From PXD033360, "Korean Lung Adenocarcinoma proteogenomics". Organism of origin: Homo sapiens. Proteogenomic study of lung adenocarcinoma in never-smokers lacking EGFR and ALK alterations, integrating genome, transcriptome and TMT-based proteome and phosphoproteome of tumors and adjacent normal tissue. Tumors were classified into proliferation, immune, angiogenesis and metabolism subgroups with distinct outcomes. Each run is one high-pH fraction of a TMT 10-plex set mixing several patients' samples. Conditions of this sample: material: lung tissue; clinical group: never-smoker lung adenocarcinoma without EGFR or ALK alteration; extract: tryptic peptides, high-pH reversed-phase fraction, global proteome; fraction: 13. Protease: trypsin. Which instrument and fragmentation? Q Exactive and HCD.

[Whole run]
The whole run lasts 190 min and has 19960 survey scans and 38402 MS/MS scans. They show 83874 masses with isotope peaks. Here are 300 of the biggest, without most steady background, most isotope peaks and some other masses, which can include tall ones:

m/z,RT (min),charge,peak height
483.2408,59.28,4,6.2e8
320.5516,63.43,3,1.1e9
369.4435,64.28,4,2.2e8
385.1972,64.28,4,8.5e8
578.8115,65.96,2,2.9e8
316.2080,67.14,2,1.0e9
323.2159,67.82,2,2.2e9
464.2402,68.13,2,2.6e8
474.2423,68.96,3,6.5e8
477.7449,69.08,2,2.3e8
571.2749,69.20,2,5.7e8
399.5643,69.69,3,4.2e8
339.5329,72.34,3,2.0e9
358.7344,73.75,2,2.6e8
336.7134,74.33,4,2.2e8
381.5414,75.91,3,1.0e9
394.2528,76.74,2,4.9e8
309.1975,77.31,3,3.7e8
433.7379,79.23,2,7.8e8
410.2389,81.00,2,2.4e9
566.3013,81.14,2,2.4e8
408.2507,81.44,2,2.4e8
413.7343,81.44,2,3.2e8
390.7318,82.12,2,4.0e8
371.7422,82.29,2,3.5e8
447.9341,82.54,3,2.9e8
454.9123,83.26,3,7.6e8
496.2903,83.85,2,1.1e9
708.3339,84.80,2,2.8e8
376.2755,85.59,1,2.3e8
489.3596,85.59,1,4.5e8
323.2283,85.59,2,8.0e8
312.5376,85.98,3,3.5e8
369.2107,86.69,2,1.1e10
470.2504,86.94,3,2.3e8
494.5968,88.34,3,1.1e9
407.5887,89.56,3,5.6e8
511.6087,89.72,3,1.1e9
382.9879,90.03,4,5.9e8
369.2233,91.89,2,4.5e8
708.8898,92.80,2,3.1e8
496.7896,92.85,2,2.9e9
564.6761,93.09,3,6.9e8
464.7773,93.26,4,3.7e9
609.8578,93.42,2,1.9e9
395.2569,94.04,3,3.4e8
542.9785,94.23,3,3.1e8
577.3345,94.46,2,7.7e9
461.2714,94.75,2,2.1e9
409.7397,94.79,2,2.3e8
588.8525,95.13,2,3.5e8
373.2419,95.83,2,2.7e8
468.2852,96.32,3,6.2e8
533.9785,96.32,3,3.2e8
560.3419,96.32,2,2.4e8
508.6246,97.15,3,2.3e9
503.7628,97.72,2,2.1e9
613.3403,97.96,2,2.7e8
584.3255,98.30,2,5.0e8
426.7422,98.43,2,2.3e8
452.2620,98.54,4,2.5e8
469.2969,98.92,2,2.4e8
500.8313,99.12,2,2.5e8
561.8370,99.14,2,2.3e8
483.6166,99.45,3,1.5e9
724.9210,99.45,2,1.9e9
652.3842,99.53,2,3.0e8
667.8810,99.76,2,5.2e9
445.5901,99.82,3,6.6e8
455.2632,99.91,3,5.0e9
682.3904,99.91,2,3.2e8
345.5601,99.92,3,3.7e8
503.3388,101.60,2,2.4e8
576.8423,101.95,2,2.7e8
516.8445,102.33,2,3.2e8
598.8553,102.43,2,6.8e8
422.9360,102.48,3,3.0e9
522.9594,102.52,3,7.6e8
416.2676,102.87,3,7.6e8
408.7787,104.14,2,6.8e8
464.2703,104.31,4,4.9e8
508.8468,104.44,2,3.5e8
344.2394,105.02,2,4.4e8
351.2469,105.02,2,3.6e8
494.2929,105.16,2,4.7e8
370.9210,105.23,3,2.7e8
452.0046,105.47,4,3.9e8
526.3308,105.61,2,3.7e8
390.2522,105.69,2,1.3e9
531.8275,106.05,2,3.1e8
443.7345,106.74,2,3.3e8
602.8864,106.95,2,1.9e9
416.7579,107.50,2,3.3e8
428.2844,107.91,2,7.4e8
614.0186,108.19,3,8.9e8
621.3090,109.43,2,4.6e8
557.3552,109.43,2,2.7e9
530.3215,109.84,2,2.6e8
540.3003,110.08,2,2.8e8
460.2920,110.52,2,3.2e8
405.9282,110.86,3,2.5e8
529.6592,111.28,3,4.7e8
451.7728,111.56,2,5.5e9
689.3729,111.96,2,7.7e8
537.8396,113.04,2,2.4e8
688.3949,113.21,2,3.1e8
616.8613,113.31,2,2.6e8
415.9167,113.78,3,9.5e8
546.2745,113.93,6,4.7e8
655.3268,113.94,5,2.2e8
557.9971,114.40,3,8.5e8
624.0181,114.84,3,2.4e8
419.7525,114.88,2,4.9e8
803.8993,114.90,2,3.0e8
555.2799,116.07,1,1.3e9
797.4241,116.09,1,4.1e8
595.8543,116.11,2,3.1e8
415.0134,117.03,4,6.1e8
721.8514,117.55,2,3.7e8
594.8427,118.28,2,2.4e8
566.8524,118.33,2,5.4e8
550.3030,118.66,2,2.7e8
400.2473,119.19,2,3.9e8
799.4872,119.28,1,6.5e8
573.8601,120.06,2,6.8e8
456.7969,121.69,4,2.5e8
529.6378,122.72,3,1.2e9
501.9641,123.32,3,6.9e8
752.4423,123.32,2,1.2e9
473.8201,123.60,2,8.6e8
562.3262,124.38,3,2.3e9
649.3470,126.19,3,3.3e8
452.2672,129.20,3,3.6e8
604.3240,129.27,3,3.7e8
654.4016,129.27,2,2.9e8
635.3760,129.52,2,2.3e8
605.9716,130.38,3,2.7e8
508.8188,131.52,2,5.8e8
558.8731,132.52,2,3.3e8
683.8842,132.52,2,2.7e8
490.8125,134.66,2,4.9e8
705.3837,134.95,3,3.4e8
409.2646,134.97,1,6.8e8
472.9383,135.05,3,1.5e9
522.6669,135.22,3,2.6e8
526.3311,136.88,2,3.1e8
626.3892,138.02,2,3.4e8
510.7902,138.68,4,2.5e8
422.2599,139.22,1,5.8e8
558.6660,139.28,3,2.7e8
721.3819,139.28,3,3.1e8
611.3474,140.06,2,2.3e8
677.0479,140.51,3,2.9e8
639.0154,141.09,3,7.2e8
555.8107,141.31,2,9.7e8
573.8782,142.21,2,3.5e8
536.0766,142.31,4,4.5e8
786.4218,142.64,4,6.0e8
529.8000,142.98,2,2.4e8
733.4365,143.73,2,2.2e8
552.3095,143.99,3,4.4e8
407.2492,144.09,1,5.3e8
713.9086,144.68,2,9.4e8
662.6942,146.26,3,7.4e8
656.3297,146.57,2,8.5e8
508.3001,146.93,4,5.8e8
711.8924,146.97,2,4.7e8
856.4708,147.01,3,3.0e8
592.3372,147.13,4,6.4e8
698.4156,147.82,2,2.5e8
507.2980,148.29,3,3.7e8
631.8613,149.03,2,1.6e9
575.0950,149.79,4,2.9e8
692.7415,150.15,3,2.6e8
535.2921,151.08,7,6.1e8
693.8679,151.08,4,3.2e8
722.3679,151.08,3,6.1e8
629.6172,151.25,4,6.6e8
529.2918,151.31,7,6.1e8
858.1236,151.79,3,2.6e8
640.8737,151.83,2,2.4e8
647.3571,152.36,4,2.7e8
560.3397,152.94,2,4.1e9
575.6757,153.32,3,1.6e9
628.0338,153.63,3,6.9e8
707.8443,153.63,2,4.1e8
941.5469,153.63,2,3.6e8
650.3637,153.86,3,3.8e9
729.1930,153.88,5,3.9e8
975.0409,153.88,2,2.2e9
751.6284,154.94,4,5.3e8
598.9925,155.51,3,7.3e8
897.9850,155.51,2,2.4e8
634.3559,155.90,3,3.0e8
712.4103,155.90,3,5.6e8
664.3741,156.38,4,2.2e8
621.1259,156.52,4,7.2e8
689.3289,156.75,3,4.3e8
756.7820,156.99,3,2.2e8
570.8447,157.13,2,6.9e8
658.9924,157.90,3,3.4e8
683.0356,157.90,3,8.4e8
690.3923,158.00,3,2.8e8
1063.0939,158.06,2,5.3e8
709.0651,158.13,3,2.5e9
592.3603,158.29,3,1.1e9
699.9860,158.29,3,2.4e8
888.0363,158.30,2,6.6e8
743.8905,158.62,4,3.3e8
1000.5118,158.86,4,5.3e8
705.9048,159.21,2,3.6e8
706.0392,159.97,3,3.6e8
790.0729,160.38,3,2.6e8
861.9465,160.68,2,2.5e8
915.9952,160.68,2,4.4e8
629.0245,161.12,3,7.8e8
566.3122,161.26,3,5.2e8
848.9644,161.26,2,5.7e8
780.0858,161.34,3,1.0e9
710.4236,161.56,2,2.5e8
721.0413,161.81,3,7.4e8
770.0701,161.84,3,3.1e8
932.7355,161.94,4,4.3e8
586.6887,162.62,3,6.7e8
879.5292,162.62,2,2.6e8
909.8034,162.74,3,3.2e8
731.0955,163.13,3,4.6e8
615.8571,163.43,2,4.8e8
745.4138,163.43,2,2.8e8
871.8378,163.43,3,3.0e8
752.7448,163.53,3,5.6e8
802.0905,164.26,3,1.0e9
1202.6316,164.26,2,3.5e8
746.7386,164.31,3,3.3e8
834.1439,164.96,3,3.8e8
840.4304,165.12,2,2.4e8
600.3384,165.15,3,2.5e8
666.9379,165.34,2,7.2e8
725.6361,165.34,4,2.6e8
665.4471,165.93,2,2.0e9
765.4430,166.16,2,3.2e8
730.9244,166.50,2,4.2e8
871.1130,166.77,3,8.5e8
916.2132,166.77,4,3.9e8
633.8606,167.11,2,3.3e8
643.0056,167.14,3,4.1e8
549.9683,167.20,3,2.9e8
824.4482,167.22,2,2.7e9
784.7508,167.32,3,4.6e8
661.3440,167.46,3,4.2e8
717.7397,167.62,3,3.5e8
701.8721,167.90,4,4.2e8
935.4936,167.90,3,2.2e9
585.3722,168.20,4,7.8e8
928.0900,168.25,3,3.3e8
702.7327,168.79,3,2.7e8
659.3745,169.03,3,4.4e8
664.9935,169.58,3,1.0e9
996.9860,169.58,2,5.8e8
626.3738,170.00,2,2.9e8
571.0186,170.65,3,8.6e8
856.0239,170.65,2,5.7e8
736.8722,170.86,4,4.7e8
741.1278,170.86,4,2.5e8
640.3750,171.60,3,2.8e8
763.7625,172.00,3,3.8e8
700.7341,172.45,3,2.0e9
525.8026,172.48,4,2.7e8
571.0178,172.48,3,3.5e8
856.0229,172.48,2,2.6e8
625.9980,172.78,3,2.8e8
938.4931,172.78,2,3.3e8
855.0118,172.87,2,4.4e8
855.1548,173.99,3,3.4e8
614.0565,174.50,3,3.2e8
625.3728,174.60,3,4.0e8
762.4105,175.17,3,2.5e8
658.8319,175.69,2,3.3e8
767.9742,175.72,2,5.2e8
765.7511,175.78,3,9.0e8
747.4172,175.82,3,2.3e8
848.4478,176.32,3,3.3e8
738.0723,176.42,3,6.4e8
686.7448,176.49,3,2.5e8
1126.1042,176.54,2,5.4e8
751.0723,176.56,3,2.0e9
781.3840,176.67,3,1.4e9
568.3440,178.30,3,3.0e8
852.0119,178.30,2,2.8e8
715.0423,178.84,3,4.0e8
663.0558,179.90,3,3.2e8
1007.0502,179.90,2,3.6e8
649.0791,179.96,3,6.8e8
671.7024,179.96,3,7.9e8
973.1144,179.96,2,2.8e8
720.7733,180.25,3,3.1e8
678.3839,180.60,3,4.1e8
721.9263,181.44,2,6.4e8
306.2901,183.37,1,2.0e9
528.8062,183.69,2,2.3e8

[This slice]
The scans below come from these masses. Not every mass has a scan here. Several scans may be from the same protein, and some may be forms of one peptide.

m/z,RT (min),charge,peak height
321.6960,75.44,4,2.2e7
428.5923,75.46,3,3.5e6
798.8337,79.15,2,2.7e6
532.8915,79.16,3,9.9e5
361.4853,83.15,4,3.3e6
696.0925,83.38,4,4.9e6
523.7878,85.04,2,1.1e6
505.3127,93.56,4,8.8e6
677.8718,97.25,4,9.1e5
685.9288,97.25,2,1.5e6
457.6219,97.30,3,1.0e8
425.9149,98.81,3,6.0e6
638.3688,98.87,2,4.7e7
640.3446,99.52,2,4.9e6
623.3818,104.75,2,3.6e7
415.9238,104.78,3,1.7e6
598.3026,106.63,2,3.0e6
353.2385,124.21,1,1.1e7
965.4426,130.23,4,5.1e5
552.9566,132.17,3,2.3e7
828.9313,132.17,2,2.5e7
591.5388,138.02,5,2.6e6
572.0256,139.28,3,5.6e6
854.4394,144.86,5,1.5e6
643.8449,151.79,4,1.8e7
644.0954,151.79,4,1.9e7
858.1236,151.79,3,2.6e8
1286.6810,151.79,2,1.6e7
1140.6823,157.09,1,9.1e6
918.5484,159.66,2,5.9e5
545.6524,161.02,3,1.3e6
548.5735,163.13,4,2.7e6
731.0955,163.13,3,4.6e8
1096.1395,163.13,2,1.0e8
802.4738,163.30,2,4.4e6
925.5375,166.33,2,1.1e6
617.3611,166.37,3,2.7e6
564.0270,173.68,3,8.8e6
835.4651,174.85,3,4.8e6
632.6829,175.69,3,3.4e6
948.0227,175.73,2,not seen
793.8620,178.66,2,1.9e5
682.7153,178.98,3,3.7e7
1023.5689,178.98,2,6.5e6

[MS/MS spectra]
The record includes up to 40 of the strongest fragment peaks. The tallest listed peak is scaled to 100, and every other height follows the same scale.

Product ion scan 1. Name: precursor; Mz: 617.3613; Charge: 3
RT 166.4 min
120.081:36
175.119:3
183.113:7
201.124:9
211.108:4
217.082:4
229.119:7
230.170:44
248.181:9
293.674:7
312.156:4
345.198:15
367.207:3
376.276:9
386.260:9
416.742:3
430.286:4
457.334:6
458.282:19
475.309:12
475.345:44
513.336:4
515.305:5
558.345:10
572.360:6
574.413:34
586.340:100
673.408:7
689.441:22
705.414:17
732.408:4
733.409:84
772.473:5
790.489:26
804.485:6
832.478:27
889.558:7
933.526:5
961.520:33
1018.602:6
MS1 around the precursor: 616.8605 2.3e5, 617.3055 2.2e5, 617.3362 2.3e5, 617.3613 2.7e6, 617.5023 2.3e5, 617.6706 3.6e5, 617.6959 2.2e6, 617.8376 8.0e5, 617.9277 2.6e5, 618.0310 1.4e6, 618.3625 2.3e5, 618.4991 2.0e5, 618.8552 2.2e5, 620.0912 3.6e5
Suggested sequence: (tmt)-DLQFVEVTDVK(tmt)V
Certainty: 0.99
Matched peaks: imm F (120.081), int VT-18 (183.113), int VT (201.124), int VE-18 (211.108), int TD (217.082), int VE (229.119), tag ion (230.170), b(1) (345.198), a(2) (430.286), y(2)-18 (457.334), b(2) (458.282), y(2) (475.345), a(3) (558.345), int DVK(tmt) (572.360), y(3) (574.413), b(3) (586.340), int TDVK(tmt) (673.408), y(4) (689.441), a(4) (705.414), b(4) (733.409), y(5)-18 (772.473), y(5) (790.489), a(5) (804.485), b(5) (832.478), y(6) (889.558), a(6) (933.526), b(6) (961.520), y(7) (1018.602)

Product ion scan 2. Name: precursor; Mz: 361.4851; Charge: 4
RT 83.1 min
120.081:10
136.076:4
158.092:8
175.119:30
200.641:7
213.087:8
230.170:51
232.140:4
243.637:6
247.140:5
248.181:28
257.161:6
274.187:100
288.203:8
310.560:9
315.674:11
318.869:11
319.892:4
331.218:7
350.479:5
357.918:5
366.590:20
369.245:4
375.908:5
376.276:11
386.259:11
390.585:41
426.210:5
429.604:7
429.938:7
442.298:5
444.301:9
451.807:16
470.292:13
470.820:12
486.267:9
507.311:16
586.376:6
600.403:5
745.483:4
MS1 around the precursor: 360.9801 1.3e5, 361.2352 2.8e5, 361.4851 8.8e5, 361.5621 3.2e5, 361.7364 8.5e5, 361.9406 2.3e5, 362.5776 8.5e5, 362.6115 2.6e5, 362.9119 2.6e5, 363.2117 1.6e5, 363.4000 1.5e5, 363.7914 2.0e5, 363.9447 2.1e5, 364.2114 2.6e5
Suggested sequence: (tmt)-RTIK(tmt)PDVR
Certainty: 0.95
Matched peaks: y(1)-17 (158.092), y(1) (175.119), int PD (213.087), tag ion (230.170), y(4)^2 (243.637), y(2)-17 (257.161), y(2) (274.187), b(4)^3 (319.892), b(6)^3 (390.585), b(2)-17 (470.292), b(4)-17^2 (470.820), y(4) (486.267), b(3) (600.403)

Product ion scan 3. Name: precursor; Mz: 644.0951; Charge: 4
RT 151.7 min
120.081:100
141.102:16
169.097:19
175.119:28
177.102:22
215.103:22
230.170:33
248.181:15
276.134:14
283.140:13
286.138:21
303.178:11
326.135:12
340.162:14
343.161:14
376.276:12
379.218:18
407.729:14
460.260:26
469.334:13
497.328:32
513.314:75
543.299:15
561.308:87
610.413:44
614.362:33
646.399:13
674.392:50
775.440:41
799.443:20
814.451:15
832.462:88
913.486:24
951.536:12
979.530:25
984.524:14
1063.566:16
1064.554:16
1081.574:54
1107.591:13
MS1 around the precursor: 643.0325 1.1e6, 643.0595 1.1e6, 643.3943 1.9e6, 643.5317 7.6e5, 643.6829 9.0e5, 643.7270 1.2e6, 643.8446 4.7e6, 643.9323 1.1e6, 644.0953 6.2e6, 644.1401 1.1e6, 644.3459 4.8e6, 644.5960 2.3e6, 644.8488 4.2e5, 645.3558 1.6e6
Suggested sequence: (tmt)-TETITGFQVDAVPANGQTPIQR isolated at M+1
Certainty: 0.99
Matched peaks: imm F (120.081), int PA-28 (141.102), int PA (169.097), y(1) (175.119), int VD (215.103), tag ion (230.170), int FQ (276.134), int PAN (283.140), int VDA (286.138), y(2) (303.178), int PANG (340.162), int QVD (343.161), b(2) (460.260), y(4) (513.314), b(3)-18 (543.299), b(3) (561.308), y(5) (614.362), a(4) (646.399), b(4) (674.392), b(5) (775.440), y(7) (799.443), b(6)-18 (814.451), b(6) (832.462), y(8) (913.486), a(7) (951.536), b(7) (979.530), y(9) (984.524), y(10)-18 (1063.566), y(10)-17 (1064.554), y(10) (1081.574), b(8) (1107.591)

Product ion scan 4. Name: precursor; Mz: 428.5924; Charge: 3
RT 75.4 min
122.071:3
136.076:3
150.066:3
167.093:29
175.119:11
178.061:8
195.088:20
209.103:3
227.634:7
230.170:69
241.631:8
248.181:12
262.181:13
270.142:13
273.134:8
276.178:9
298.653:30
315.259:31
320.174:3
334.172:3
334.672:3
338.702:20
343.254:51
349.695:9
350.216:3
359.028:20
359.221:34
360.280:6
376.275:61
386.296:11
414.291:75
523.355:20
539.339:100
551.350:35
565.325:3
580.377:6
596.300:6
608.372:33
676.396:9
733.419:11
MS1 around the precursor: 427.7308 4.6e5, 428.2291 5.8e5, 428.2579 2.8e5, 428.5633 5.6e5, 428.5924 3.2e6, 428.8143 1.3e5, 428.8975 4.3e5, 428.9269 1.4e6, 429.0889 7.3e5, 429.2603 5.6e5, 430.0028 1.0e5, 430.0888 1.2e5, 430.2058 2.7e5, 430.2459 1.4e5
Suggested sequence: (tmt)-IAHGHYK(tmt)
Certainty: 0.99
Matched peaks: imm Y (136.076), int HG-28 (167.093), int HG (195.088), int AH (209.103), tag ion (230.170), b(3)^2 (276.178), a(1) (315.259), y(3)^2 (338.702), b(1) (343.254), y(1) (376.275), a(2) (386.296), b(2) (414.291), a(3) (523.355), y(2) (539.339), b(3) (551.350), a(4) (580.377), b(4) (608.372), y(3) (676.396), y(4) (733.419)

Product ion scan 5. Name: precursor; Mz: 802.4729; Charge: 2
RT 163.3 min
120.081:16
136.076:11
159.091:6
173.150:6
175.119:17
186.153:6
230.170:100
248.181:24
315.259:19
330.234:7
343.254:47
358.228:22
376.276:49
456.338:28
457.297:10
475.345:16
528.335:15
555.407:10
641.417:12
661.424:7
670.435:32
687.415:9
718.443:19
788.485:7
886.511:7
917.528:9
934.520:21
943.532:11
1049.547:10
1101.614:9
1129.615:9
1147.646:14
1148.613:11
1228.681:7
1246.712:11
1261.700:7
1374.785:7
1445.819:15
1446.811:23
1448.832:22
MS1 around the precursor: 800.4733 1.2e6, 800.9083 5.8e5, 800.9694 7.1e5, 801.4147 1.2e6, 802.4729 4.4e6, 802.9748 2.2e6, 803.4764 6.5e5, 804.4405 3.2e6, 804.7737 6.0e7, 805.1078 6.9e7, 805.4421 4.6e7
Suggested sequence: (tmt)-QVAIFELSGAAIR
Certainty: 0.99
Matched peaks: imm F (120.081), y(1) (175.119), tag ion (230.170), a(1) (330.234), b(1) (358.228), b(2) (457.297), b(3) (528.335), b(4) (641.417), y(7) (687.415), b(5) (788.485), b(6) (917.528), y(11) (1147.646), b(10)-17 (1228.681), y(12) (1246.712)

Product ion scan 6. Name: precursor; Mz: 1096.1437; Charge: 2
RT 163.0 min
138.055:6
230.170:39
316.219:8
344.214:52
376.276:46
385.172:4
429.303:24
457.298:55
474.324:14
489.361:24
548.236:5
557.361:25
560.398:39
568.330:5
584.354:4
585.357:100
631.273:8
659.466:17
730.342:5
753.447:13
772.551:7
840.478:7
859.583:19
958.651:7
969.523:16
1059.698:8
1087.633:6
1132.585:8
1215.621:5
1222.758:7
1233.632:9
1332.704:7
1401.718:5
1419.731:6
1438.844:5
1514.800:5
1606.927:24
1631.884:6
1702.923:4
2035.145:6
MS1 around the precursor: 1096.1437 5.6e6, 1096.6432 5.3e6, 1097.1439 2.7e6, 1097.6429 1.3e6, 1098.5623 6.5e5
Suggested sequence: (tmt)-NLQPASEYTVSLVAIK(tmt)
Certainty: 0.99
Matched peaks: tag ion (230.170), a(1) (316.219), b(1) (344.214), y(1) (376.276), int PASE (385.172), a(2) (429.303), b(2) (457.298), y(2) (489.361), int PASEY (548.236), a(3) (557.361), y(3) (560.398), b(3)-17 (568.330), b(3) (585.357), y(4) (659.466), b(5) (753.447), y(5) (772.551), b(6) (840.478), y(6) (859.583), y(7) (958.651), b(7) (969.523), y(8) (1059.698), parent-17^2 (1087.633), b(8) (1132.585), b(9)-18 (1215.621), y(9) (1222.758), b(9) (1233.632), b(10) (1332.704), b(11)-18 (1401.718), b(11) (1419.731), y(11) (1438.844), b(12)-18 (1514.800), y(13) (1606.927), b(13) (1631.884), b(14) (1702.923)

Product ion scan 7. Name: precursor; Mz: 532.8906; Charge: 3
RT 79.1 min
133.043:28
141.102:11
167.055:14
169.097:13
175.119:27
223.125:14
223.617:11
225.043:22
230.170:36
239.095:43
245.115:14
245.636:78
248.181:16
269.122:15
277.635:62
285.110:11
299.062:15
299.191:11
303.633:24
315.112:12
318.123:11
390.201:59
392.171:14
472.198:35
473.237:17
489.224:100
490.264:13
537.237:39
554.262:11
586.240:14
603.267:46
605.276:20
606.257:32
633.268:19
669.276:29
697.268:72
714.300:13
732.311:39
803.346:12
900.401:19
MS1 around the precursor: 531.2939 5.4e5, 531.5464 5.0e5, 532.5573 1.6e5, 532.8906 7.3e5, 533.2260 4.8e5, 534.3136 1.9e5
Suggested sequence: (tmt)-C(cam)M(ox)C(cam)PAENPGC(cam)R
Certainty: 0.99
Matched peaks: imm C(cam) (133.043), int PA-28 (141.102), int PA (169.097), y(1) (175.119), tag ion (230.170), y(4)^2 (245.115), int PGC(cam) (315.112), y(2)-17 (318.123), b(1) (390.201), y(3) (392.171), y(4)-17 (472.198), b(2)-64 (473.237), y(4) (489.224), b(2) (537.237), y(5)-17 (586.240), y(5) (603.267), b(3)-64 (633.268), a(3) (669.276), b(3) (697.268), y(6)-18 (714.300), y(6) (732.311), y(7) (803.346), y(8) (900.401)

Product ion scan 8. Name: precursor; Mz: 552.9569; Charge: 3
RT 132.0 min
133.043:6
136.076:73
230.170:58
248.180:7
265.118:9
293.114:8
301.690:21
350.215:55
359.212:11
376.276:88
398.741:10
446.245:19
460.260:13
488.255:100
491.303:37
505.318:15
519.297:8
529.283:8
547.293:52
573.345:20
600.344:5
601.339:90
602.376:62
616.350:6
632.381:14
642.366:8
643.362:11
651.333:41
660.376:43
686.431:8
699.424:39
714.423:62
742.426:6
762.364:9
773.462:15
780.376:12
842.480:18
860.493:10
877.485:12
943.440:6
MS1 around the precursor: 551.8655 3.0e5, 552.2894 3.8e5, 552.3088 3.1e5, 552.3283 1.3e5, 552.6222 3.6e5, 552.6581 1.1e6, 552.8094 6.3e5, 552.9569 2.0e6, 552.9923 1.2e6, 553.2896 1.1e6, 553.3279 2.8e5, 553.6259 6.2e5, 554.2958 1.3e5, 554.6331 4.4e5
Suggested sequence: (tmt)-EEIIYEC(cam)DK(tmt)
Certainty: 0.99
Matched peaks: imm C(cam) (133.043), imm Y (136.076), tag ion (230.170), int YE-28 (265.118), int YE (293.114), b(1) (359.212), y(1) (376.276), a(2) (460.260), b(2) (488.255), y(2) (491.303), a(3) (573.345), b(3) (601.339), y(3) (651.333), a(4) (686.431), b(4) (714.423), y(4)-18 (762.364), y(4) (780.376), b(5) (877.485), y(5) (943.440)

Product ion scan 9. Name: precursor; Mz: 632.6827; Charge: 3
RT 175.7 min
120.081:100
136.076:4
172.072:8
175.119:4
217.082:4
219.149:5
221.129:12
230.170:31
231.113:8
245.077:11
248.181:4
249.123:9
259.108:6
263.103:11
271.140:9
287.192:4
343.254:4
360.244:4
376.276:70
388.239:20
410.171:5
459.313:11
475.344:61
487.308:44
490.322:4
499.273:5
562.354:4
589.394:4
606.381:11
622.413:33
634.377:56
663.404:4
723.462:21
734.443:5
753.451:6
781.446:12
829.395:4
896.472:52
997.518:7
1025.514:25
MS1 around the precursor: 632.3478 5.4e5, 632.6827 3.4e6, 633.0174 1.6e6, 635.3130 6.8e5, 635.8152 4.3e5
Suggested sequence: (tmt)-GTVFFDEFTFVK(tmt) isolated at M+1
Certainty: 0.99
Matched peaks: imm F (120.081), int DE-28 (217.082), int FT-28 (221.129), tag ion (230.170), int FT-18 (231.113), int DE (245.077), int FT (249.123), int FD (263.103), b(1) (287.192), a(2) (360.244), y(1) (376.276), b(2) (388.239), int FFD (410.171), a(3) (459.313), y(2) (475.344), b(3) (487.308), a(4) (606.381), y(3) (622.413), b(4) (634.377), y(4) (723.462), a(5) (753.451), b(5) (781.446), b(6) (896.472), a(7) (997.518), b(7) (1025.514)

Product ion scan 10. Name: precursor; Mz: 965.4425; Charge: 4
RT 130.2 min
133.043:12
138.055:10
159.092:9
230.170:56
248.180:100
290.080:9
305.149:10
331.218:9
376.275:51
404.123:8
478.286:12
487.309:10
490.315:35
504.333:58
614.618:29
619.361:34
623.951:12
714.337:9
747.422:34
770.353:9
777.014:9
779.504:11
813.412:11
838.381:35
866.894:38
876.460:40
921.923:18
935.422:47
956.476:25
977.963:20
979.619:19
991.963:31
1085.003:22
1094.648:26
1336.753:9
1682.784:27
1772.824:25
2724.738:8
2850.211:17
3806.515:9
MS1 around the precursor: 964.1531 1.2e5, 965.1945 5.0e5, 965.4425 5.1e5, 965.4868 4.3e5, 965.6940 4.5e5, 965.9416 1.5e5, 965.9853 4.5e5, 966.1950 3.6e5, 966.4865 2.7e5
Suggested sequence: (tmt)-TFYSC(cam)TTEGRQDGHLWC(cam)STTSNYEQDQK(tmt) isolated at M+1
Certainty: 0.85
Close rivals: (tmt)-TFYSC(cam)TTEGRQDGHLWC(cam)STTSN(deam)YEQDQK(tmt), 0.05
Matched peaks for the leading candidate: imm C(cam) (133.043), imm W (159.092), tag ion (230.170), b(1) (331.218), y(1) (376.275), b(2) (478.286), y(2)-17 (487.309), y(2) (504.333), y(3) (619.361), b(14)^3 (623.951), y(4) (747.422), b(17)^3 (777.014), b(12)^2 (838.381), b(13)^2 (866.894), y(5) (876.460), b(14)^2 (935.422), b(15)^2 (991.963), b(16)^2 (1085.003)

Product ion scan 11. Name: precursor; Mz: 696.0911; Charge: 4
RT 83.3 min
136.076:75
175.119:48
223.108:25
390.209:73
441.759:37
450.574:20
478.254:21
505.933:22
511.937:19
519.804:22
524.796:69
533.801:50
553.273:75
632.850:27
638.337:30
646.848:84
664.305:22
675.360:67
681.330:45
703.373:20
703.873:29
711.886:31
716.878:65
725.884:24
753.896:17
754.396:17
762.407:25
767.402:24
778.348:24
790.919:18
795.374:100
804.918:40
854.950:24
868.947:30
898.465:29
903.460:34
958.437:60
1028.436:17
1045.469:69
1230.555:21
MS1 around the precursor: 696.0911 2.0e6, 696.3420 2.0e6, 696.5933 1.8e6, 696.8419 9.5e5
Suggested sequence: (tmt)-RRPGGEPSPEGTTGQSYNQYSQR
Certainty: 0.99
Matched peaks: imm Y (136.076), y(1) (175.119), y(3) (390.209), b(6)^2 (441.759), b(11)^3 (450.574), b(8)-18^2 (524.796), b(8)^2 (533.801), y(4) (553.273), b(10)-17^2 (638.337), b(10)^2 (646.848), y(5)-17 (664.305), b(11)^2 (675.360), y(5) (681.330), b(12)-18^2 (716.878), b(12)^2 (725.884), b(13)-18^2 (767.402), y(6)-17 (778.348), y(6) (795.374), b(14)^2 (804.918), b(15)^2 (868.947), b(16)-18^2 (903.460), y(7) (958.437), y(8)-17 (1028.436), y(8) (1045.469), y(10) (1230.555)

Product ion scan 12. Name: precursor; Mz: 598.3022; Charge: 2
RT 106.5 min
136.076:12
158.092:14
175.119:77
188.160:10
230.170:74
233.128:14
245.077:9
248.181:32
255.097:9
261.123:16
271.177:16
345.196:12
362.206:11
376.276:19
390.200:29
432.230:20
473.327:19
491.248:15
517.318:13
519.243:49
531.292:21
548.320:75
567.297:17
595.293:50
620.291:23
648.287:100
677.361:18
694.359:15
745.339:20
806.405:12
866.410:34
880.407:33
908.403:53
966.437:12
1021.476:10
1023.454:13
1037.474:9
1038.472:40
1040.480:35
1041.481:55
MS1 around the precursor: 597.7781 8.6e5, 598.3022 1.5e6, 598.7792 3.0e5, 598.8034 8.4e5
Suggested sequence: (tmt)-C(cam)EEPYLR
Certainty: 0.99
Matched peaks: imm Y (136.076), y(1)-17 (158.092), y(1) (175.119), tag ion (230.170), int PY-28 (233.128), int PY (261.123), y(2)-17 (271.177), a(1) (362.206), b(1) (390.200), a(2) (491.248), b(2) (519.243), y(4)-17 (531.292), y(4) (548.320), a(3) (620.291), b(3) (648.287), y(5) (677.361), b(4) (745.339), y(6) (806.405), a(5) (880.407), b(5) (908.403)

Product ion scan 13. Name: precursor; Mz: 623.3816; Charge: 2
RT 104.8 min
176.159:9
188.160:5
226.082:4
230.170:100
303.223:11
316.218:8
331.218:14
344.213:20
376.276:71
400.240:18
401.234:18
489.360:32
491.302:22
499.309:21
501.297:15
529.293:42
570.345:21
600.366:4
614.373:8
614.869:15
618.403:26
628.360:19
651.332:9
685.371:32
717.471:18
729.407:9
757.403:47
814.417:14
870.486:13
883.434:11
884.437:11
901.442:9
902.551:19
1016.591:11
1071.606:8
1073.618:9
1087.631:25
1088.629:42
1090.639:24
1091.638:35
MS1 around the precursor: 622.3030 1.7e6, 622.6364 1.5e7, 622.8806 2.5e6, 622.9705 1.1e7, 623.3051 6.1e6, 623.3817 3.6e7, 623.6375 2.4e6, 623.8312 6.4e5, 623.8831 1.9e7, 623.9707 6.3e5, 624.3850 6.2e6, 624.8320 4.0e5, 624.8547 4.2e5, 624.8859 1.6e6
Suggested sequence: (tmt)-NGQVEIK(tmt)
Certainty: 0.99
Matched peaks: tag ion (230.170), a(1) (316.218), b(1) (344.213), y(1) (376.276), b(2) (401.234), y(2) (489.360), a(3) (501.297), b(3) (529.293), a(4) (600.366), parent-18^2 (614.373), parent-17^2 (614.869), y(3) (618.403), b(4) (628.360), y(4) (717.471), a(5) (729.407), b(5) (757.403), b(6) (870.486), y(6) (902.551)

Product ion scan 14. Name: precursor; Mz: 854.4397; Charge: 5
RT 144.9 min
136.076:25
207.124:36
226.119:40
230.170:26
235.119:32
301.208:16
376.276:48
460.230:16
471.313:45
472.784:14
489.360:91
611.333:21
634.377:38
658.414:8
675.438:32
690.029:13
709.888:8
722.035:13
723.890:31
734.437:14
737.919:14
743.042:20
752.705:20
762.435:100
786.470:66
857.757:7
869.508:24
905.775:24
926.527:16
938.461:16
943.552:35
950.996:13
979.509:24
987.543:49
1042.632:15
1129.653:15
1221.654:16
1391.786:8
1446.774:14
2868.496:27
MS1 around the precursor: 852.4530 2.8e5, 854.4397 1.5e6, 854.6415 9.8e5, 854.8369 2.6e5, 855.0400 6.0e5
Suggested sequence: (tmt)-AAVYQPQPHPQPPPYGHC(cam)VTDSGVVYSVGM(ox)QWLK(tmt)
Certainty: 0.90
Matched peaks: imm Y (136.076), int PH-28 (207.124), int QP (226.119), tag ion (230.170), int PH (235.119), b(1) (301.208), y(1) (376.276), int PQPH (460.230), b(3) (471.313), y(2) (489.360), b(9)^2 (611.333), b(4) (634.377), y(3)-17 (658.414), y(3) (675.438), b(11)^2 (723.890), a(5) (734.437), b(5) (762.435), y(4)-17 (786.470), b(24)^3 (938.461), y(6)-64 (943.552), b(15)^2 (950.996), b(16)^2 (979.509), b(7) (987.543), y(8)-64 (1129.653), b(9) (1221.654), y(10)-64 (1391.786), b(11) (1446.774)

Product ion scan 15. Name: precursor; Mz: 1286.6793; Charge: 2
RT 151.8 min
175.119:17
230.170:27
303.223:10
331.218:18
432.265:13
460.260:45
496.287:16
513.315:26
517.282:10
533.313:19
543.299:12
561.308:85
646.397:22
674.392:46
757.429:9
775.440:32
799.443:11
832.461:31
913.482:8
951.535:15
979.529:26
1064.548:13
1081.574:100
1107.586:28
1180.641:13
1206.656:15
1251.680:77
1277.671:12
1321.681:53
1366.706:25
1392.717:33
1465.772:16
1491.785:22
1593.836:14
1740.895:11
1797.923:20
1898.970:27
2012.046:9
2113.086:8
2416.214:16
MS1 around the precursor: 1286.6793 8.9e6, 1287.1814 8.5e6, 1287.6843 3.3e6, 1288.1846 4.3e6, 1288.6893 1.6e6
Suggested sequence: (tmt)-TETITGFQVDAVPANGQTPIQR
Certainty: 0.99
Matched peaks: y(1) (175.119), tag ion (230.170), a(1) (303.223), b(1) (331.218), a(2) (432.265), b(2) (460.260), y(4)-17 (496.287), y(4) (513.315), a(3) (533.313), b(3)-18 (543.299), b(3) (561.308), a(4) (646.397), b(4) (674.392), b(5)-18 (757.429), b(5) (775.440), y(7) (799.443), b(6) (832.461), y(8) (913.482), a(7) (951.535), b(7) (979.529), y(10)-17 (1064.548), y(10) (1081.574), b(8) (1107.586), y(11) (1180.641), b(9) (1206.656), y(12) (1251.680), parent-18^2 (1277.671), b(10) (1321.681), y(13) (1366.706), b(11) (1392.717), y(14) (1465.772), b(12) (1491.785), y(15) (1593.836), y(16) (1740.895), y(17) (1797.923), y(18) (1898.970), y(19) (2012.046), y(20) (2113.086)

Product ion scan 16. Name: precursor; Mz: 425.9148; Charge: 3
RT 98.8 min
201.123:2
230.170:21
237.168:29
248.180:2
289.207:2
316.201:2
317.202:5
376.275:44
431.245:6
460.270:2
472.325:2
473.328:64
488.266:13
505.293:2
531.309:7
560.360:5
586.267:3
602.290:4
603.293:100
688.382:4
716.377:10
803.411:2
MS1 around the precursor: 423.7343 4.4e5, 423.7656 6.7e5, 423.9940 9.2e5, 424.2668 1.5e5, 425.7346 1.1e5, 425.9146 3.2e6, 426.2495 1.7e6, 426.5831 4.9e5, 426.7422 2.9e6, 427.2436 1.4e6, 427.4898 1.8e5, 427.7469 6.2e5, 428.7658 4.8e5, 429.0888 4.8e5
Suggested sequence: (tmt)-SNGDLSPK(tmt)
Certainty: 0.99
Matched peaks: int LS (201.123), tag ion (230.170), y(2)^2 (237.168), a(1) (289.207), b(1) (317.202), y(1) (376.275), b(2) (431.245), a(3) (460.270), y(2) (473.328), b(3) (488.266), y(3) (560.360), b(4)-17 (586.267), b(4) (603.293), a(5) (688.382), b(5) (716.377), b(6) (803.411)

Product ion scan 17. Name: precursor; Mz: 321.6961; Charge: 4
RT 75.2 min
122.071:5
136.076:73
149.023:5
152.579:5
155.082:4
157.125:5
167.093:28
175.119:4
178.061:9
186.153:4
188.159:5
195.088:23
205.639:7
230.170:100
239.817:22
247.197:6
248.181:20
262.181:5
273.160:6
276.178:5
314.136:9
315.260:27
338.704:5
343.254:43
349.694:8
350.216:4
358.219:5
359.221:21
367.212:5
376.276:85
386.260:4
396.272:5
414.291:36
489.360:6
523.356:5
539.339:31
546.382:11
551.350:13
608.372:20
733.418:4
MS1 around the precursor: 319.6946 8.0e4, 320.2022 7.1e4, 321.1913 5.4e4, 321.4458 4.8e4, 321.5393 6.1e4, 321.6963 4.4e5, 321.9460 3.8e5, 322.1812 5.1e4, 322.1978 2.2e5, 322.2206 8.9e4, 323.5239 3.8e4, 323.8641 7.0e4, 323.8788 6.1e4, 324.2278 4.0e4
The same neutral mass as scan 4, at another charge and at about the same time. The peaks in common include scan 4's b(2), b(3), b(3)^2, b(4), y(1), y(2), y(3)^2 and y(4).
Suggested sequence: (tmt)-IAHGHYK(tmt)
Certainty: 0.99
Matched peaks: imm Y (136.076), int HG-28 (167.093), int HG (195.088), tag ion (230.170), b(3)^2 (276.178), a(1) (315.260), y(3)^2 (338.704), b(1) (343.254), y(4)^2 (367.212), y(1) (376.276), b(2) (414.291), a(3) (523.356), y(2) (539.339), b(3) (551.350), b(4) (608.372), y(4) (733.418)

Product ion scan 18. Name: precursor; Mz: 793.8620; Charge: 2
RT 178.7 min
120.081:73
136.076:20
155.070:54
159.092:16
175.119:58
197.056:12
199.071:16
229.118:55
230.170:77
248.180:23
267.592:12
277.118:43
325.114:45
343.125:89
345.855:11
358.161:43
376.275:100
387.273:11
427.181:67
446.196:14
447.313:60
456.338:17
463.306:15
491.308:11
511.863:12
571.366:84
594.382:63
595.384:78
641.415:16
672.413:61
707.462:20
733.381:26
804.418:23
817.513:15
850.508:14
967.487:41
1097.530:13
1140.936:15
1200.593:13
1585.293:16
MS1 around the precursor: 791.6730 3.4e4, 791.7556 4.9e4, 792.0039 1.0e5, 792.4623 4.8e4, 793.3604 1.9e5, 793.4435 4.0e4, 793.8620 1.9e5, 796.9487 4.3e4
Suggested sequence: no reliable match

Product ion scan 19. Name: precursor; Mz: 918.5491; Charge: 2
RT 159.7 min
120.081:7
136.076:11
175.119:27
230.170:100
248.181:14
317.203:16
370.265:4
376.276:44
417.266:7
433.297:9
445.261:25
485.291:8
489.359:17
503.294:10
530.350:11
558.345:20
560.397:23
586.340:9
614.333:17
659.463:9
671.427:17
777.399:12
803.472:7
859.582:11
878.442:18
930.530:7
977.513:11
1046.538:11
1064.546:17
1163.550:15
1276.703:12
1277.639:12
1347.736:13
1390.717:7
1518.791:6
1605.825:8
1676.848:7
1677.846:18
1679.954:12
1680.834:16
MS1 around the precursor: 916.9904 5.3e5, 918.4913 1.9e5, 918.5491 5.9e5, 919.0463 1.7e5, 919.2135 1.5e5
Relative to scan 6, the neutral mass is about 355.19 Da lighter. The peaks in common include scan 6's y(1), y(2), y(3), y(4) and y(6). Moved by the same mass: scan 6's b(6) to 485.291 (b(3) here), b(7) to 614.333 (b(4) here), b(8) to 777.399 (b(5) here), b(9) to 878.442 (b(6) here), b(10) to 977.513 (b(7) here).
Suggested sequence: (tmt)-PASEYTVSLVAIK(tmt)
Certainty: 0.99
Matched peaks: imm Y (136.076), tag ion (230.170), a(2) (370.265), y(1) (376.276), b(3) (485.291), y(2) (489.359), y(8)^2 (530.350), y(3) (560.397), a(4) (586.340), b(4) (614.333), y(4) (659.463), b(5) (777.399), y(6) (859.582), b(6) (878.442), b(7) (977.513), b(8)-18 (1046.538), b(8) (1064.546), b(10) (1276.703), b(11) (1347.736)

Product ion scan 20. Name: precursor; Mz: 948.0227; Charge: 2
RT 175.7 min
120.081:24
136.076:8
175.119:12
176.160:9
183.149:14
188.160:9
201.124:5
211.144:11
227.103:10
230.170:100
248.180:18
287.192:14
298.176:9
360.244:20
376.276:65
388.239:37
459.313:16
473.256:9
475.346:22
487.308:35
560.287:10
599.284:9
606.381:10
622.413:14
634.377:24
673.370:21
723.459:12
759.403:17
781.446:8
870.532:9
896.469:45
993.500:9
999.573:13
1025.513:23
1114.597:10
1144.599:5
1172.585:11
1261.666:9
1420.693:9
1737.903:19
Suggested sequence: (tmt)-GTVFFDEFTFVK(tmt)
Certainty: 0.99
Matched peaks: imm F (120.081), int TV (201.124), tag ion (230.170), b(1) (287.192), a(2) (360.244), y(1) (376.276), b(2) (388.239), a(3) (459.313), y(2) (475.346), b(3) (487.308), a(4) (606.381), y(3) (622.413), b(4) (634.377), y(4) (723.459), b(5) (781.446), y(5) (870.532), b(6) (896.469), y(6) (999.573), b(7) (1025.513), y(7) (1114.597), b(8) (1172.585), y(8) (1261.666), b(10) (1420.693)

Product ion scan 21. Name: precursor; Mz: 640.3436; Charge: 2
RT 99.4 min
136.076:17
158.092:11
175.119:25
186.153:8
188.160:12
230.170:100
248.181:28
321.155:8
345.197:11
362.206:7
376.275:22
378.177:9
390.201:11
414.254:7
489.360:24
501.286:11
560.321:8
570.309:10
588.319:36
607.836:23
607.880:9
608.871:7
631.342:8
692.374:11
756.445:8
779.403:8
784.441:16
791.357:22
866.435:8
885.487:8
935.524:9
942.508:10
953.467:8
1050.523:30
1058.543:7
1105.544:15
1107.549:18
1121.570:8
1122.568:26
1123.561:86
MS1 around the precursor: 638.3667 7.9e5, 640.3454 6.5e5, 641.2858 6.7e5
Suggested sequence: (tmt)-PSSSPVTGYR
Certainty: 0.99
Matched peaks: imm Y (136.076), y(1)-17 (158.092), y(1) (175.119), tag ion (230.170), y(2)-17 (321.155), y(3)-17 (378.177), y(7)^2 (390.201), b(2) (414.254), b(3) (501.286), a(4) (560.321), b(4)-18 (570.309), b(4) (588.319), parent-18^2 (631.342), y(6) (692.374), a(6) (756.445), y(7) (779.403), b(6) (784.441), y(8) (866.435), b(7) (885.487), b(8) (942.508), y(9) (953.467)

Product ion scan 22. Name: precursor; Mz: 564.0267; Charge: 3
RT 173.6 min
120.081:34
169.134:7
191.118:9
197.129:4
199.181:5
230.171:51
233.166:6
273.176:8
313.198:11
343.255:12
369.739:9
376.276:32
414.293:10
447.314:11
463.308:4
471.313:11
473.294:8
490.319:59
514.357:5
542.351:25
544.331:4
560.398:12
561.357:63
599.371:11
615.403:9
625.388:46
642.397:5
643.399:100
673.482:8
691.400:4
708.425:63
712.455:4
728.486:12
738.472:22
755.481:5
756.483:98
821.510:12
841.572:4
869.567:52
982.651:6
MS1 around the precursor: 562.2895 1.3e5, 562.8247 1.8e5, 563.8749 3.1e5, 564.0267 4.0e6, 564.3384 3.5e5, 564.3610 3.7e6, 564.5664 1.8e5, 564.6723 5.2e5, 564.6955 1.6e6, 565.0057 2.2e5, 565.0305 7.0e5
Suggested sequence: (tmt)-LAGATLLIFANK(tmt)
Certainty: 0.99
Matched peaks: imm F (120.081), tag ion (230.171), b(1) (343.255), y(1) (376.276), b(2) (414.293), b(3) (471.313), y(2)-17 (473.294), y(2) (490.319), a(4) (514.357), b(4) (542.351), y(3)-17 (544.331), y(3) (561.357), a(5) (615.403), b(5)-18 (625.388), b(5) (643.399), y(4)-17 (691.400), y(4) (708.425), a(6) (728.486), b(6)-18 (738.472), b(6) (756.483), y(5) (821.510), a(7) (841.572), b(7) (869.567), b(8) (982.651)

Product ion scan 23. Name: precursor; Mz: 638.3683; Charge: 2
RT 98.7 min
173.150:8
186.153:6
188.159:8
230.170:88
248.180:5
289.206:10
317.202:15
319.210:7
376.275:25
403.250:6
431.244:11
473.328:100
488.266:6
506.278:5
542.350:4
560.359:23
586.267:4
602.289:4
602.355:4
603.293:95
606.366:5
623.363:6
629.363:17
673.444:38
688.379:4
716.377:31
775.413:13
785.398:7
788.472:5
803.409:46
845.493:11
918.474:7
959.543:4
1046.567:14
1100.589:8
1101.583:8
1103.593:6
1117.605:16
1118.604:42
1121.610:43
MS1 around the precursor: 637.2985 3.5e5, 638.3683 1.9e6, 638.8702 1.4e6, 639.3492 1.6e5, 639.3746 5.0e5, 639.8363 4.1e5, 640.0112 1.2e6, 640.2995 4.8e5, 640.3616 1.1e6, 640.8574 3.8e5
The same neutral mass as scan 16, in a different charge state and at about the same time. Recurring here: scan 16's b(2), b(3), b(4), b(5), b(6), y(1), y(2) and y(3).
Suggested sequence: (tmt)-SNGDLSPK(tmt)
Certainty: 0.99
Matched peaks: tag ion (230.170), a(1) (289.206), b(1) (317.202), y(1) (376.275), a(2) (403.250), b(2) (431.244), y(2) (473.328), b(3) (488.266), y(3)-18 (542.350), y(3) (560.359), b(4)-17 (586.267), b(4) (603.293), parent-18^2 (629.363), y(4) (673.444), a(5) (688.379), b(5) (716.377), a(6) (775.413), b(6)-18 (785.398), y(5) (788.472), b(6) (803.409), y(6) (845.493), y(7) (959.543)

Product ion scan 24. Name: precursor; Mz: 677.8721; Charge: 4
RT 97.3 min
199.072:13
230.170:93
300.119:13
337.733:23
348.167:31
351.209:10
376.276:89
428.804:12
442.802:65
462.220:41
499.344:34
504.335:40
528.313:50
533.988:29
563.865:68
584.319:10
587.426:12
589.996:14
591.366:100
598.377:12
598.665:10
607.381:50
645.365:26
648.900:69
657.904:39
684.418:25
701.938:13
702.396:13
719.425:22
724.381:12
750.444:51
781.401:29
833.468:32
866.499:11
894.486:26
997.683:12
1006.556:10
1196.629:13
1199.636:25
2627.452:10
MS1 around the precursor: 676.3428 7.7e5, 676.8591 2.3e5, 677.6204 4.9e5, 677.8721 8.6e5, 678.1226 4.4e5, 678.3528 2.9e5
Suggested sequence: (tmt)-K(tmt)SPLIESTANM(ox)DNNQSQK(tmt)
Certainty: 0.90
Matched peaks: tag ion (230.170), b(2)^2 (337.733), y(4)-18^2 (351.209), y(1) (376.276), b(4)^2 (442.802), b(5)^2 (499.344), y(2) (504.335), b(6)^2 (563.865), b(1) (587.426), y(3) (591.366), b(7)-18^2 (598.377), b(7)^2 (607.381), b(8)-18^2 (648.900), b(8)^2 (657.904), b(9)-18^2 (684.418), y(4)-17 (702.396), y(4) (719.425), b(10)^2 (750.444), y(5) (833.468), b(5) (997.683)

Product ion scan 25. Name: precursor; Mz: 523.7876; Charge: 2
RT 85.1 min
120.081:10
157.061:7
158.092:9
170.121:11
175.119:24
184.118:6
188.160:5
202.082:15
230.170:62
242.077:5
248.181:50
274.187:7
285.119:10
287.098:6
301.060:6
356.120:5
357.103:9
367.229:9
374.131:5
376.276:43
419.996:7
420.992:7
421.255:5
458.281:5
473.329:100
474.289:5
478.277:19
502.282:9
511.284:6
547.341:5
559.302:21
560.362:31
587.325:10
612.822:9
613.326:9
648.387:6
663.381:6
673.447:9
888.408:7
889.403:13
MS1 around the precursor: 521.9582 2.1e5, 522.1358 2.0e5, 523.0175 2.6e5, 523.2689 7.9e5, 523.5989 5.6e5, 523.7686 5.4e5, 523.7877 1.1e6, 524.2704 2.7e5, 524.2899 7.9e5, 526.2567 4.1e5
Compared with scan 23, this peptide measures about 229.16 Da lighter. Shared peaks include scan 23's y(1), y(2), y(3) and y(4). Moved by the same mass: that scan's b(2) to 202.082, b(4) to 374.131.
Suggested sequence: SNGDLSPK(tmt)
Certainty: 0.99
Matched peaks: b(2) (202.082), tag ion (230.170), b(3)-17 (242.077), int NGD (287.098), b(4)-18 (356.120), b(4)-17 (357.103), b(4) (374.131), y(1) (376.276), y(2) (473.329), y(3) (560.362), y(4) (673.447)

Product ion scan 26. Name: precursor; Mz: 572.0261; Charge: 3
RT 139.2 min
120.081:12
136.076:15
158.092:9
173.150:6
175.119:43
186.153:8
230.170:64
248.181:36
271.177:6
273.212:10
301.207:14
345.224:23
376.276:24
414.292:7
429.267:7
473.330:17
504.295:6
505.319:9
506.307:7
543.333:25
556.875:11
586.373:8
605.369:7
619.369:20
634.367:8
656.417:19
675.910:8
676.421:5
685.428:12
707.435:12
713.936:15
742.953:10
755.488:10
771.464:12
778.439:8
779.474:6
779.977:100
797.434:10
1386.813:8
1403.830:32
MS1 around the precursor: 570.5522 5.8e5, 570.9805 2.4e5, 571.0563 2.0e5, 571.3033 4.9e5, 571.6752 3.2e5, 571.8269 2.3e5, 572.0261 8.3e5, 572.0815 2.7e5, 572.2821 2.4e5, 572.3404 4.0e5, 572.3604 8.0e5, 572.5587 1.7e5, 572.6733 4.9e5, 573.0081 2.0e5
Suggested sequence: (tmt)-ALELVK(tmt)QEGLR
Certainty: 0.99
Matched peaks: y(1)-17 (158.092), y(1) (175.119), tag ion (230.170), y(2)-17 (271.177), a(1) (273.212), b(1) (301.207), y(3) (345.224), b(2) (414.292), b(3) (543.333), b(6)^2 (556.875), y(8)^2 (586.373), b(4) (656.417), b(8)-18^2 (676.421), b(8)^2 (685.428), y(10)^2 (707.435), b(9)^2 (713.936), b(5) (755.488)

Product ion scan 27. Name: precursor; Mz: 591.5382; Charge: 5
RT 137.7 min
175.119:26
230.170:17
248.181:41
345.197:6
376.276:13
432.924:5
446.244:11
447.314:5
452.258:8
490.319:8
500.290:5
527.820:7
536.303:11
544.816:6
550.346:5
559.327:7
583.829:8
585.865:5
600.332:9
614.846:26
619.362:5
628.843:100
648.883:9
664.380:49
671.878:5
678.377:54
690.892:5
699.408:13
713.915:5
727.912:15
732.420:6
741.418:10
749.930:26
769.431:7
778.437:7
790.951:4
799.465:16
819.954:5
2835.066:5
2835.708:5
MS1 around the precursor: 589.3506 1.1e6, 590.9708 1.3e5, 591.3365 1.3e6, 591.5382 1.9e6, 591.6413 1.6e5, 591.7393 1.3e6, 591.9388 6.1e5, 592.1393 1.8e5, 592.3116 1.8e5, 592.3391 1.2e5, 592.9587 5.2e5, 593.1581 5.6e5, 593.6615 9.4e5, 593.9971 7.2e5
Suggested sequence: (tmt)-DTLTSRPAQGVVTTLENVSPPRRAR isolated at M+3
Certainty: 0.90
Matched peaks: y(1) (175.119), tag ion (230.170), b(1) (345.197), b(2) (446.244), b(6)^2 (452.258), b(8)^2 (536.303), b(3) (559.327), b(9)^2 (600.332), b(10)^2 (628.843), b(11)^2 (678.377), b(12)^2 (727.912), b(13)-18^2 (769.431), b(13)^2 (778.437), b(14)-18^2 (819.954)

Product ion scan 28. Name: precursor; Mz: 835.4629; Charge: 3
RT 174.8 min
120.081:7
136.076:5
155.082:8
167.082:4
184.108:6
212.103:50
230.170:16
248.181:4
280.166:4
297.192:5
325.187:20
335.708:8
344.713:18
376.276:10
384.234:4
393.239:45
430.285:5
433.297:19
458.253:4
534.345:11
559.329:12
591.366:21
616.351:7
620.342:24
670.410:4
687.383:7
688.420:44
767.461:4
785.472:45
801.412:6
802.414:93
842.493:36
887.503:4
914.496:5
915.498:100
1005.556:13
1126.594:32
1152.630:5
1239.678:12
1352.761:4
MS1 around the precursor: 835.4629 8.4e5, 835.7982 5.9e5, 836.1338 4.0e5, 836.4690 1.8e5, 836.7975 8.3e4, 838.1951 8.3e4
Suggested sequence: (tmt)-SLEGADLPNLLFYGPPGTGK(tmt)
Certainty: 0.99
Matched peaks: imm F (120.081), imm Y (136.076), int GP (155.082), int PN-28 (184.108), int PN (212.103), tag ion (230.170), int LPN (325.187), y(5)-18^2 (335.708), y(5)^2 (344.713), y(1) (376.276), y(6)-18^2 (384.234), y(6)^2 (393.239), b(2) (430.285), y(2) (433.297), y(3) (534.345), b(3) (559.329), y(4) (591.366), b(4) (616.351), y(5)-18 (670.410), b(5) (687.383), y(5) (688.420), y(6)-18 (767.461), y(6) (785.472), b(6) (802.414), y(7) (842.493), a(7) (887.503), b(7) (915.498), y(8) (1005.556), b(9) (1126.594), y(9) (1152.630), b(10) (1239.678), b(11) (1352.761)

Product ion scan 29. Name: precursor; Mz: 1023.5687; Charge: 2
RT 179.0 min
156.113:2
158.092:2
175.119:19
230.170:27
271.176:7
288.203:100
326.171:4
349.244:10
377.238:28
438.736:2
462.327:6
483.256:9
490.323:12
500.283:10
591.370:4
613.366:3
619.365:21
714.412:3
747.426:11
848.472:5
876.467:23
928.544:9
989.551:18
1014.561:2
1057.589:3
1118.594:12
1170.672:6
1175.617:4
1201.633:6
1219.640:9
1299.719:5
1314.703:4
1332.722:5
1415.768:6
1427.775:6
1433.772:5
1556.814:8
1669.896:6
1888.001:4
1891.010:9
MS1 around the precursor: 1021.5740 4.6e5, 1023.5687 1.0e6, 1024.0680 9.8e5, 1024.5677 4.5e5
Suggested sequence: (tmt)-FLEQELETITIPDLR
Certainty: 0.99
Matched peaks: y(1)-17 (158.092), y(1) (175.119), tag ion (230.170), y(2)-17 (271.176), y(2) (288.203), int IPD (326.171), a(1) (349.244), b(1) (377.238), a(2) (462.327), y(4)-17 (483.256), b(2) (490.323), y(4) (500.283), a(3) (591.370), y(5) (613.366), b(3) (619.365), y(6) (714.412), b(4) (747.426), a(5) (848.472), b(5) (876.467), y(8) (928.544), b(6) (989.551), parent-18^2 (1014.561), y(9) (1057.589), b(7) (1118.594), y(10) (1170.672), b(8)-18 (1201.633), b(8) (1219.640), y(11) (1299.719), b(9)-18 (1314.703), b(9) (1332.722), b(10)-18 (1415.768), y(12) (1427.775), b(10) (1433.772), y(13) (1556.814), y(14) (1669.896)

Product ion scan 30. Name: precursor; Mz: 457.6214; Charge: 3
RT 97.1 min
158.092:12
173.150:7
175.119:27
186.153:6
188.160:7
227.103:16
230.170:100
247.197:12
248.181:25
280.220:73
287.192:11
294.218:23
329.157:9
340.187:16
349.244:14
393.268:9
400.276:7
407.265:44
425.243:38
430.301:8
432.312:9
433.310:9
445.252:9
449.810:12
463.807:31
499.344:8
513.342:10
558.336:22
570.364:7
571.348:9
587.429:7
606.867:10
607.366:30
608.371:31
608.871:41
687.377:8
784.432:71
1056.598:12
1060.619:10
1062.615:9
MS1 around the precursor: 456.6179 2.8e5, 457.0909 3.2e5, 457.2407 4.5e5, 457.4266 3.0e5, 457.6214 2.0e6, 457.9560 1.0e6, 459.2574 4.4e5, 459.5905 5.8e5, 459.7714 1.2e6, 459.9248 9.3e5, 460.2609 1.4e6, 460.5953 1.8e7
Suggested sequence: (tmt)-K(tmt)PELVNGR
Certainty: 0.99
Matched peaks: y(1)-17 (158.092), y(1) (175.119), tag ion (230.170), b(1)^2 (294.218), y(3)-17 (329.157), int PEL (340.187), b(3)^2 (407.265), y(4) (445.252), b(4)^2 (463.807), b(5)^2 (513.342), y(5) (558.336), b(6)^2 (570.364), b(1) (587.429), y(6) (687.377), y(7) (784.432)

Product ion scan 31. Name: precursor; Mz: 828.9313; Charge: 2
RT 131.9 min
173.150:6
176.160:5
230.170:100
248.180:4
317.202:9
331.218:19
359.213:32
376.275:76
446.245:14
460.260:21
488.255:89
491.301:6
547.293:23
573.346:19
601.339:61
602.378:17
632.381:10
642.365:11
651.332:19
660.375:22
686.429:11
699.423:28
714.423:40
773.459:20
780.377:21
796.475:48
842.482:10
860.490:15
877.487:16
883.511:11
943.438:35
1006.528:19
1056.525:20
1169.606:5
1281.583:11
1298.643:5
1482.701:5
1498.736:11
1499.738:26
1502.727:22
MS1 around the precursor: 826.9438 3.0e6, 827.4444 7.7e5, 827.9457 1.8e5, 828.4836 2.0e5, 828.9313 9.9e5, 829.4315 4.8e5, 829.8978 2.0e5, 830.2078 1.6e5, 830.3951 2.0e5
The same neutral mass as scan 8, in a different charge state and at about the same time. Recurring here: scan 8's b(3), b(4), b(5), y(1), y(2), y(3), y(4) and y(5).
Suggested sequence: (tmt)-EEIIYEC(cam)DK(tmt)
Certainty: 0.99
Matched peaks: tag ion (230.170), a(1) (331.218), b(1) (359.213), y(1) (376.275), a(2) (460.260), b(2) (488.255), y(2) (491.301), a(3) (573.346), b(3) (601.339), y(3) (651.332), a(4) (686.429), b(4) (714.423), y(4) (780.377), b(5) (877.487), y(5) (943.438), b(6) (1006.528), y(6) (1056.525), y(7) (1169.606), b(8) (1281.583), y(8) (1298.643)

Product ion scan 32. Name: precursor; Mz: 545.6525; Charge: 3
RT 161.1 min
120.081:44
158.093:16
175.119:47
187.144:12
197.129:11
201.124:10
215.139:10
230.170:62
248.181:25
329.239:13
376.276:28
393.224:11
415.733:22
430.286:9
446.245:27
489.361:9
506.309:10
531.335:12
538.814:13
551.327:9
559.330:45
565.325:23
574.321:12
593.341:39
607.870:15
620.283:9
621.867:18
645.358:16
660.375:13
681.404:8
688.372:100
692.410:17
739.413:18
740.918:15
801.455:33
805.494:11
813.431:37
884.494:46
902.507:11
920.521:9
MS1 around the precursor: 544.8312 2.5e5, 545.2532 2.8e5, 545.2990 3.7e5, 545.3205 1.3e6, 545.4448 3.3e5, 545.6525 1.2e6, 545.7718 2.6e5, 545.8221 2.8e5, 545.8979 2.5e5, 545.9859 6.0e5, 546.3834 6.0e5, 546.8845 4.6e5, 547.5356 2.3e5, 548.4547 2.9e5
Suggested sequence: (tmt)-VTERDLVSLFAR
Certainty: 0.99
Matched peaks: imm F (120.081), y(1)-17 (158.093), y(1) (175.119), int SL (201.124), tag ion (230.170), b(1) (329.239), y(3) (393.224), b(5)^2 (415.733), b(2) (430.286), y(4) (506.309), a(3) (531.335), y(9)^2 (538.814), b(3) (559.330), b(8)^2 (565.325), y(5) (593.341), b(9)^2 (621.867), y(6) (692.410), y(7) (805.494), b(5)-17 (813.431), y(8)-18 (902.507), y(8) (920.521)

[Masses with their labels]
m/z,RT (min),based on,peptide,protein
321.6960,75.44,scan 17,(tmt)-IAHGHYK(tmt),C4BPA
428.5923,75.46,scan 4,(tmt)-IAHGHYK(tmt),C4BPA
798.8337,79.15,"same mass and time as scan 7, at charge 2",(tmt)-C(cam)M(ox)C(cam)PAENPGC(cam)R,FBLN5
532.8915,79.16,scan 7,(tmt)-C(cam)M(ox)C(cam)PAENPGC(cam)R,FBLN5
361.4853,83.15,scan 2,(tmt)-RTIK(tmt)PDVR,FN1
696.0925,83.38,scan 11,(tmt)-RRPGGEPSPEGTTGQSYNQYSQR,FN1
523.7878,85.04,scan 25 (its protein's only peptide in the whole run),SNGDLSPK(tmt),MARCKSL1 (rests on one peptide)
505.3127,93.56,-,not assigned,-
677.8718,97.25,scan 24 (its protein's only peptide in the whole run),(tmt)-K(tmt)SPLIESTANM(ox)DNNQSQK(tmt),PPP1R12A (rests on one peptide)
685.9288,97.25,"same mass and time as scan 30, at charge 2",(tmt)-K(tmt)PELVNGR,C4BPA
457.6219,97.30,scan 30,(tmt)-K(tmt)PELVNGR,C4BPA
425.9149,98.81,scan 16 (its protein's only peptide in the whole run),(tmt)-SNGDLSPK(tmt),MARCKSL1 (rests on one peptide)
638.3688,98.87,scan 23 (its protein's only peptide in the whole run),(tmt)-SNGDLSPK(tmt),MARCKSL1 (rests on one peptide)
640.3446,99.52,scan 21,(tmt)-PSSSPVTGYR,FN1
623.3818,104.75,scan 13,(tmt)-NGQVEIK(tmt),C4BPA
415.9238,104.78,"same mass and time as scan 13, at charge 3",(tmt)-NGQVEIK(tmt),C4BPA
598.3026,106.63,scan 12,(tmt)-C(cam)EEPYLR,FBLN5
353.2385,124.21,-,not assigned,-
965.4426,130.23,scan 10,(tmt)-TFYSC(cam)TTEGRQDGHLWC(cam)STTSNYEQDQK(tmt) isolated at M+1,FN1
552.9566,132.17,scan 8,(tmt)-EEIIYEC(cam)DK(tmt),C4BPA
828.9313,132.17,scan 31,(tmt)-EEIIYEC(cam)DK(tmt),C4BPA
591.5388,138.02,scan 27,(tmt)-DTLTSRPAQGVVTTLENVSPPRRAR isolated at M+3,FN1
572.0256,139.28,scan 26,(tmt)-ALELVK(tmt)QEGLR,PLTP
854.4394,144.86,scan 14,(tmt)-AAVYQPQPHPQPPPYGHC(cam)VTDSGVVYSVGM(ox)QWLK(tmt),FN1
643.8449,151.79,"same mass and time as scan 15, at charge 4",(tmt)-TETITGFQVDAVPANGQTPIQR,FN1
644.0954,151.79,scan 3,(tmt)-TETITGFQVDAVPANGQTPIQR isolated at M+1,FN1
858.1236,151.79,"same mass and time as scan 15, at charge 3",(tmt)-TETITGFQVDAVPANGQTPIQR,FN1
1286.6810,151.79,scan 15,(tmt)-TETITGFQVDAVPANGQTPIQR,FN1
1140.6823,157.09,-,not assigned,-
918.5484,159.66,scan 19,(tmt)-PASEYTVSLVAIK(tmt),FN1
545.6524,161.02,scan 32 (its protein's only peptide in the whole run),(tmt)-VTERDLVSLFAR,RBM41 (rests on one peptide)
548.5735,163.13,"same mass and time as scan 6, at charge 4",(tmt)-NLQPASEYTVSLVAIK(tmt),FN1
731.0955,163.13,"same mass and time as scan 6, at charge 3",(tmt)-NLQPASEYTVSLVAIK(tmt),FN1
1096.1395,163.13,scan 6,(tmt)-NLQPASEYTVSLVAIK(tmt),FN1
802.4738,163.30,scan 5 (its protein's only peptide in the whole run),(tmt)-QVAIFELSGAAIR,IFT140 (rests on one peptide)
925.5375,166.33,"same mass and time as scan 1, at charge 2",(tmt)-DLQFVEVTDVK(tmt)V,FN1
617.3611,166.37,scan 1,(tmt)-DLQFVEVTDVK(tmt)V,FN1
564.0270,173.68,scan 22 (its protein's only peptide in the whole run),(tmt)-LAGATLLIFANK(tmt),ARL2 (rests on one peptide)
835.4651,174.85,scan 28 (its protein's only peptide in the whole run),(tmt)-SLEGADLPNLLFYGPPGTGK(tmt),RFC4 (rests on one peptide)
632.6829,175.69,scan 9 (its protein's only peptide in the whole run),(tmt)-GTVFFDEFTFVK(tmt) isolated at M+1,VNN1 (rests on one peptide)
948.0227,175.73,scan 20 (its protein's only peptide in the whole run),(tmt)-GTVFFDEFTFVK(tmt),VNN1 (rests on one peptide)
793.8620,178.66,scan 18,not assigned,-
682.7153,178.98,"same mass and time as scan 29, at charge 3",(tmt)-FLEQELETITIPDLR,PLTP
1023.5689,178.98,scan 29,(tmt)-FLEQELETITIPDLR,PLTP

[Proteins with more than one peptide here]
- Scans 1, 2, 3, 6, 10, 11, 14, 15, 19, 21 and 27: 10 peptides of Fibronectin (FN1, P02751). These scans cover residues 291-324, 370-397, 912-923, 1055-1070, 1655-1664, 1888-1912, 1929-1957 and 2425-2447 of its 2477 residues.
- Scans 4, 8, 13, 17, 30 and 31: 4 peptides of C4b-binding protein alpha chain (C4BPA, P04003). These scans cover residues 121-127, 432-438, 448-456 and 486-493 of its 597 residues.
- Scans 7 and 12: 2 peptides of Fibulin-5 (FBLN5, Q9UBX5). These scans cover residues 320-326 and 332-342 of its 448 residues.
- Scans 26 and 29: 2 peptides of Phospholipid transfer protein (PLTP, P55058). These scans cover residues 30-55 of its 493 residues.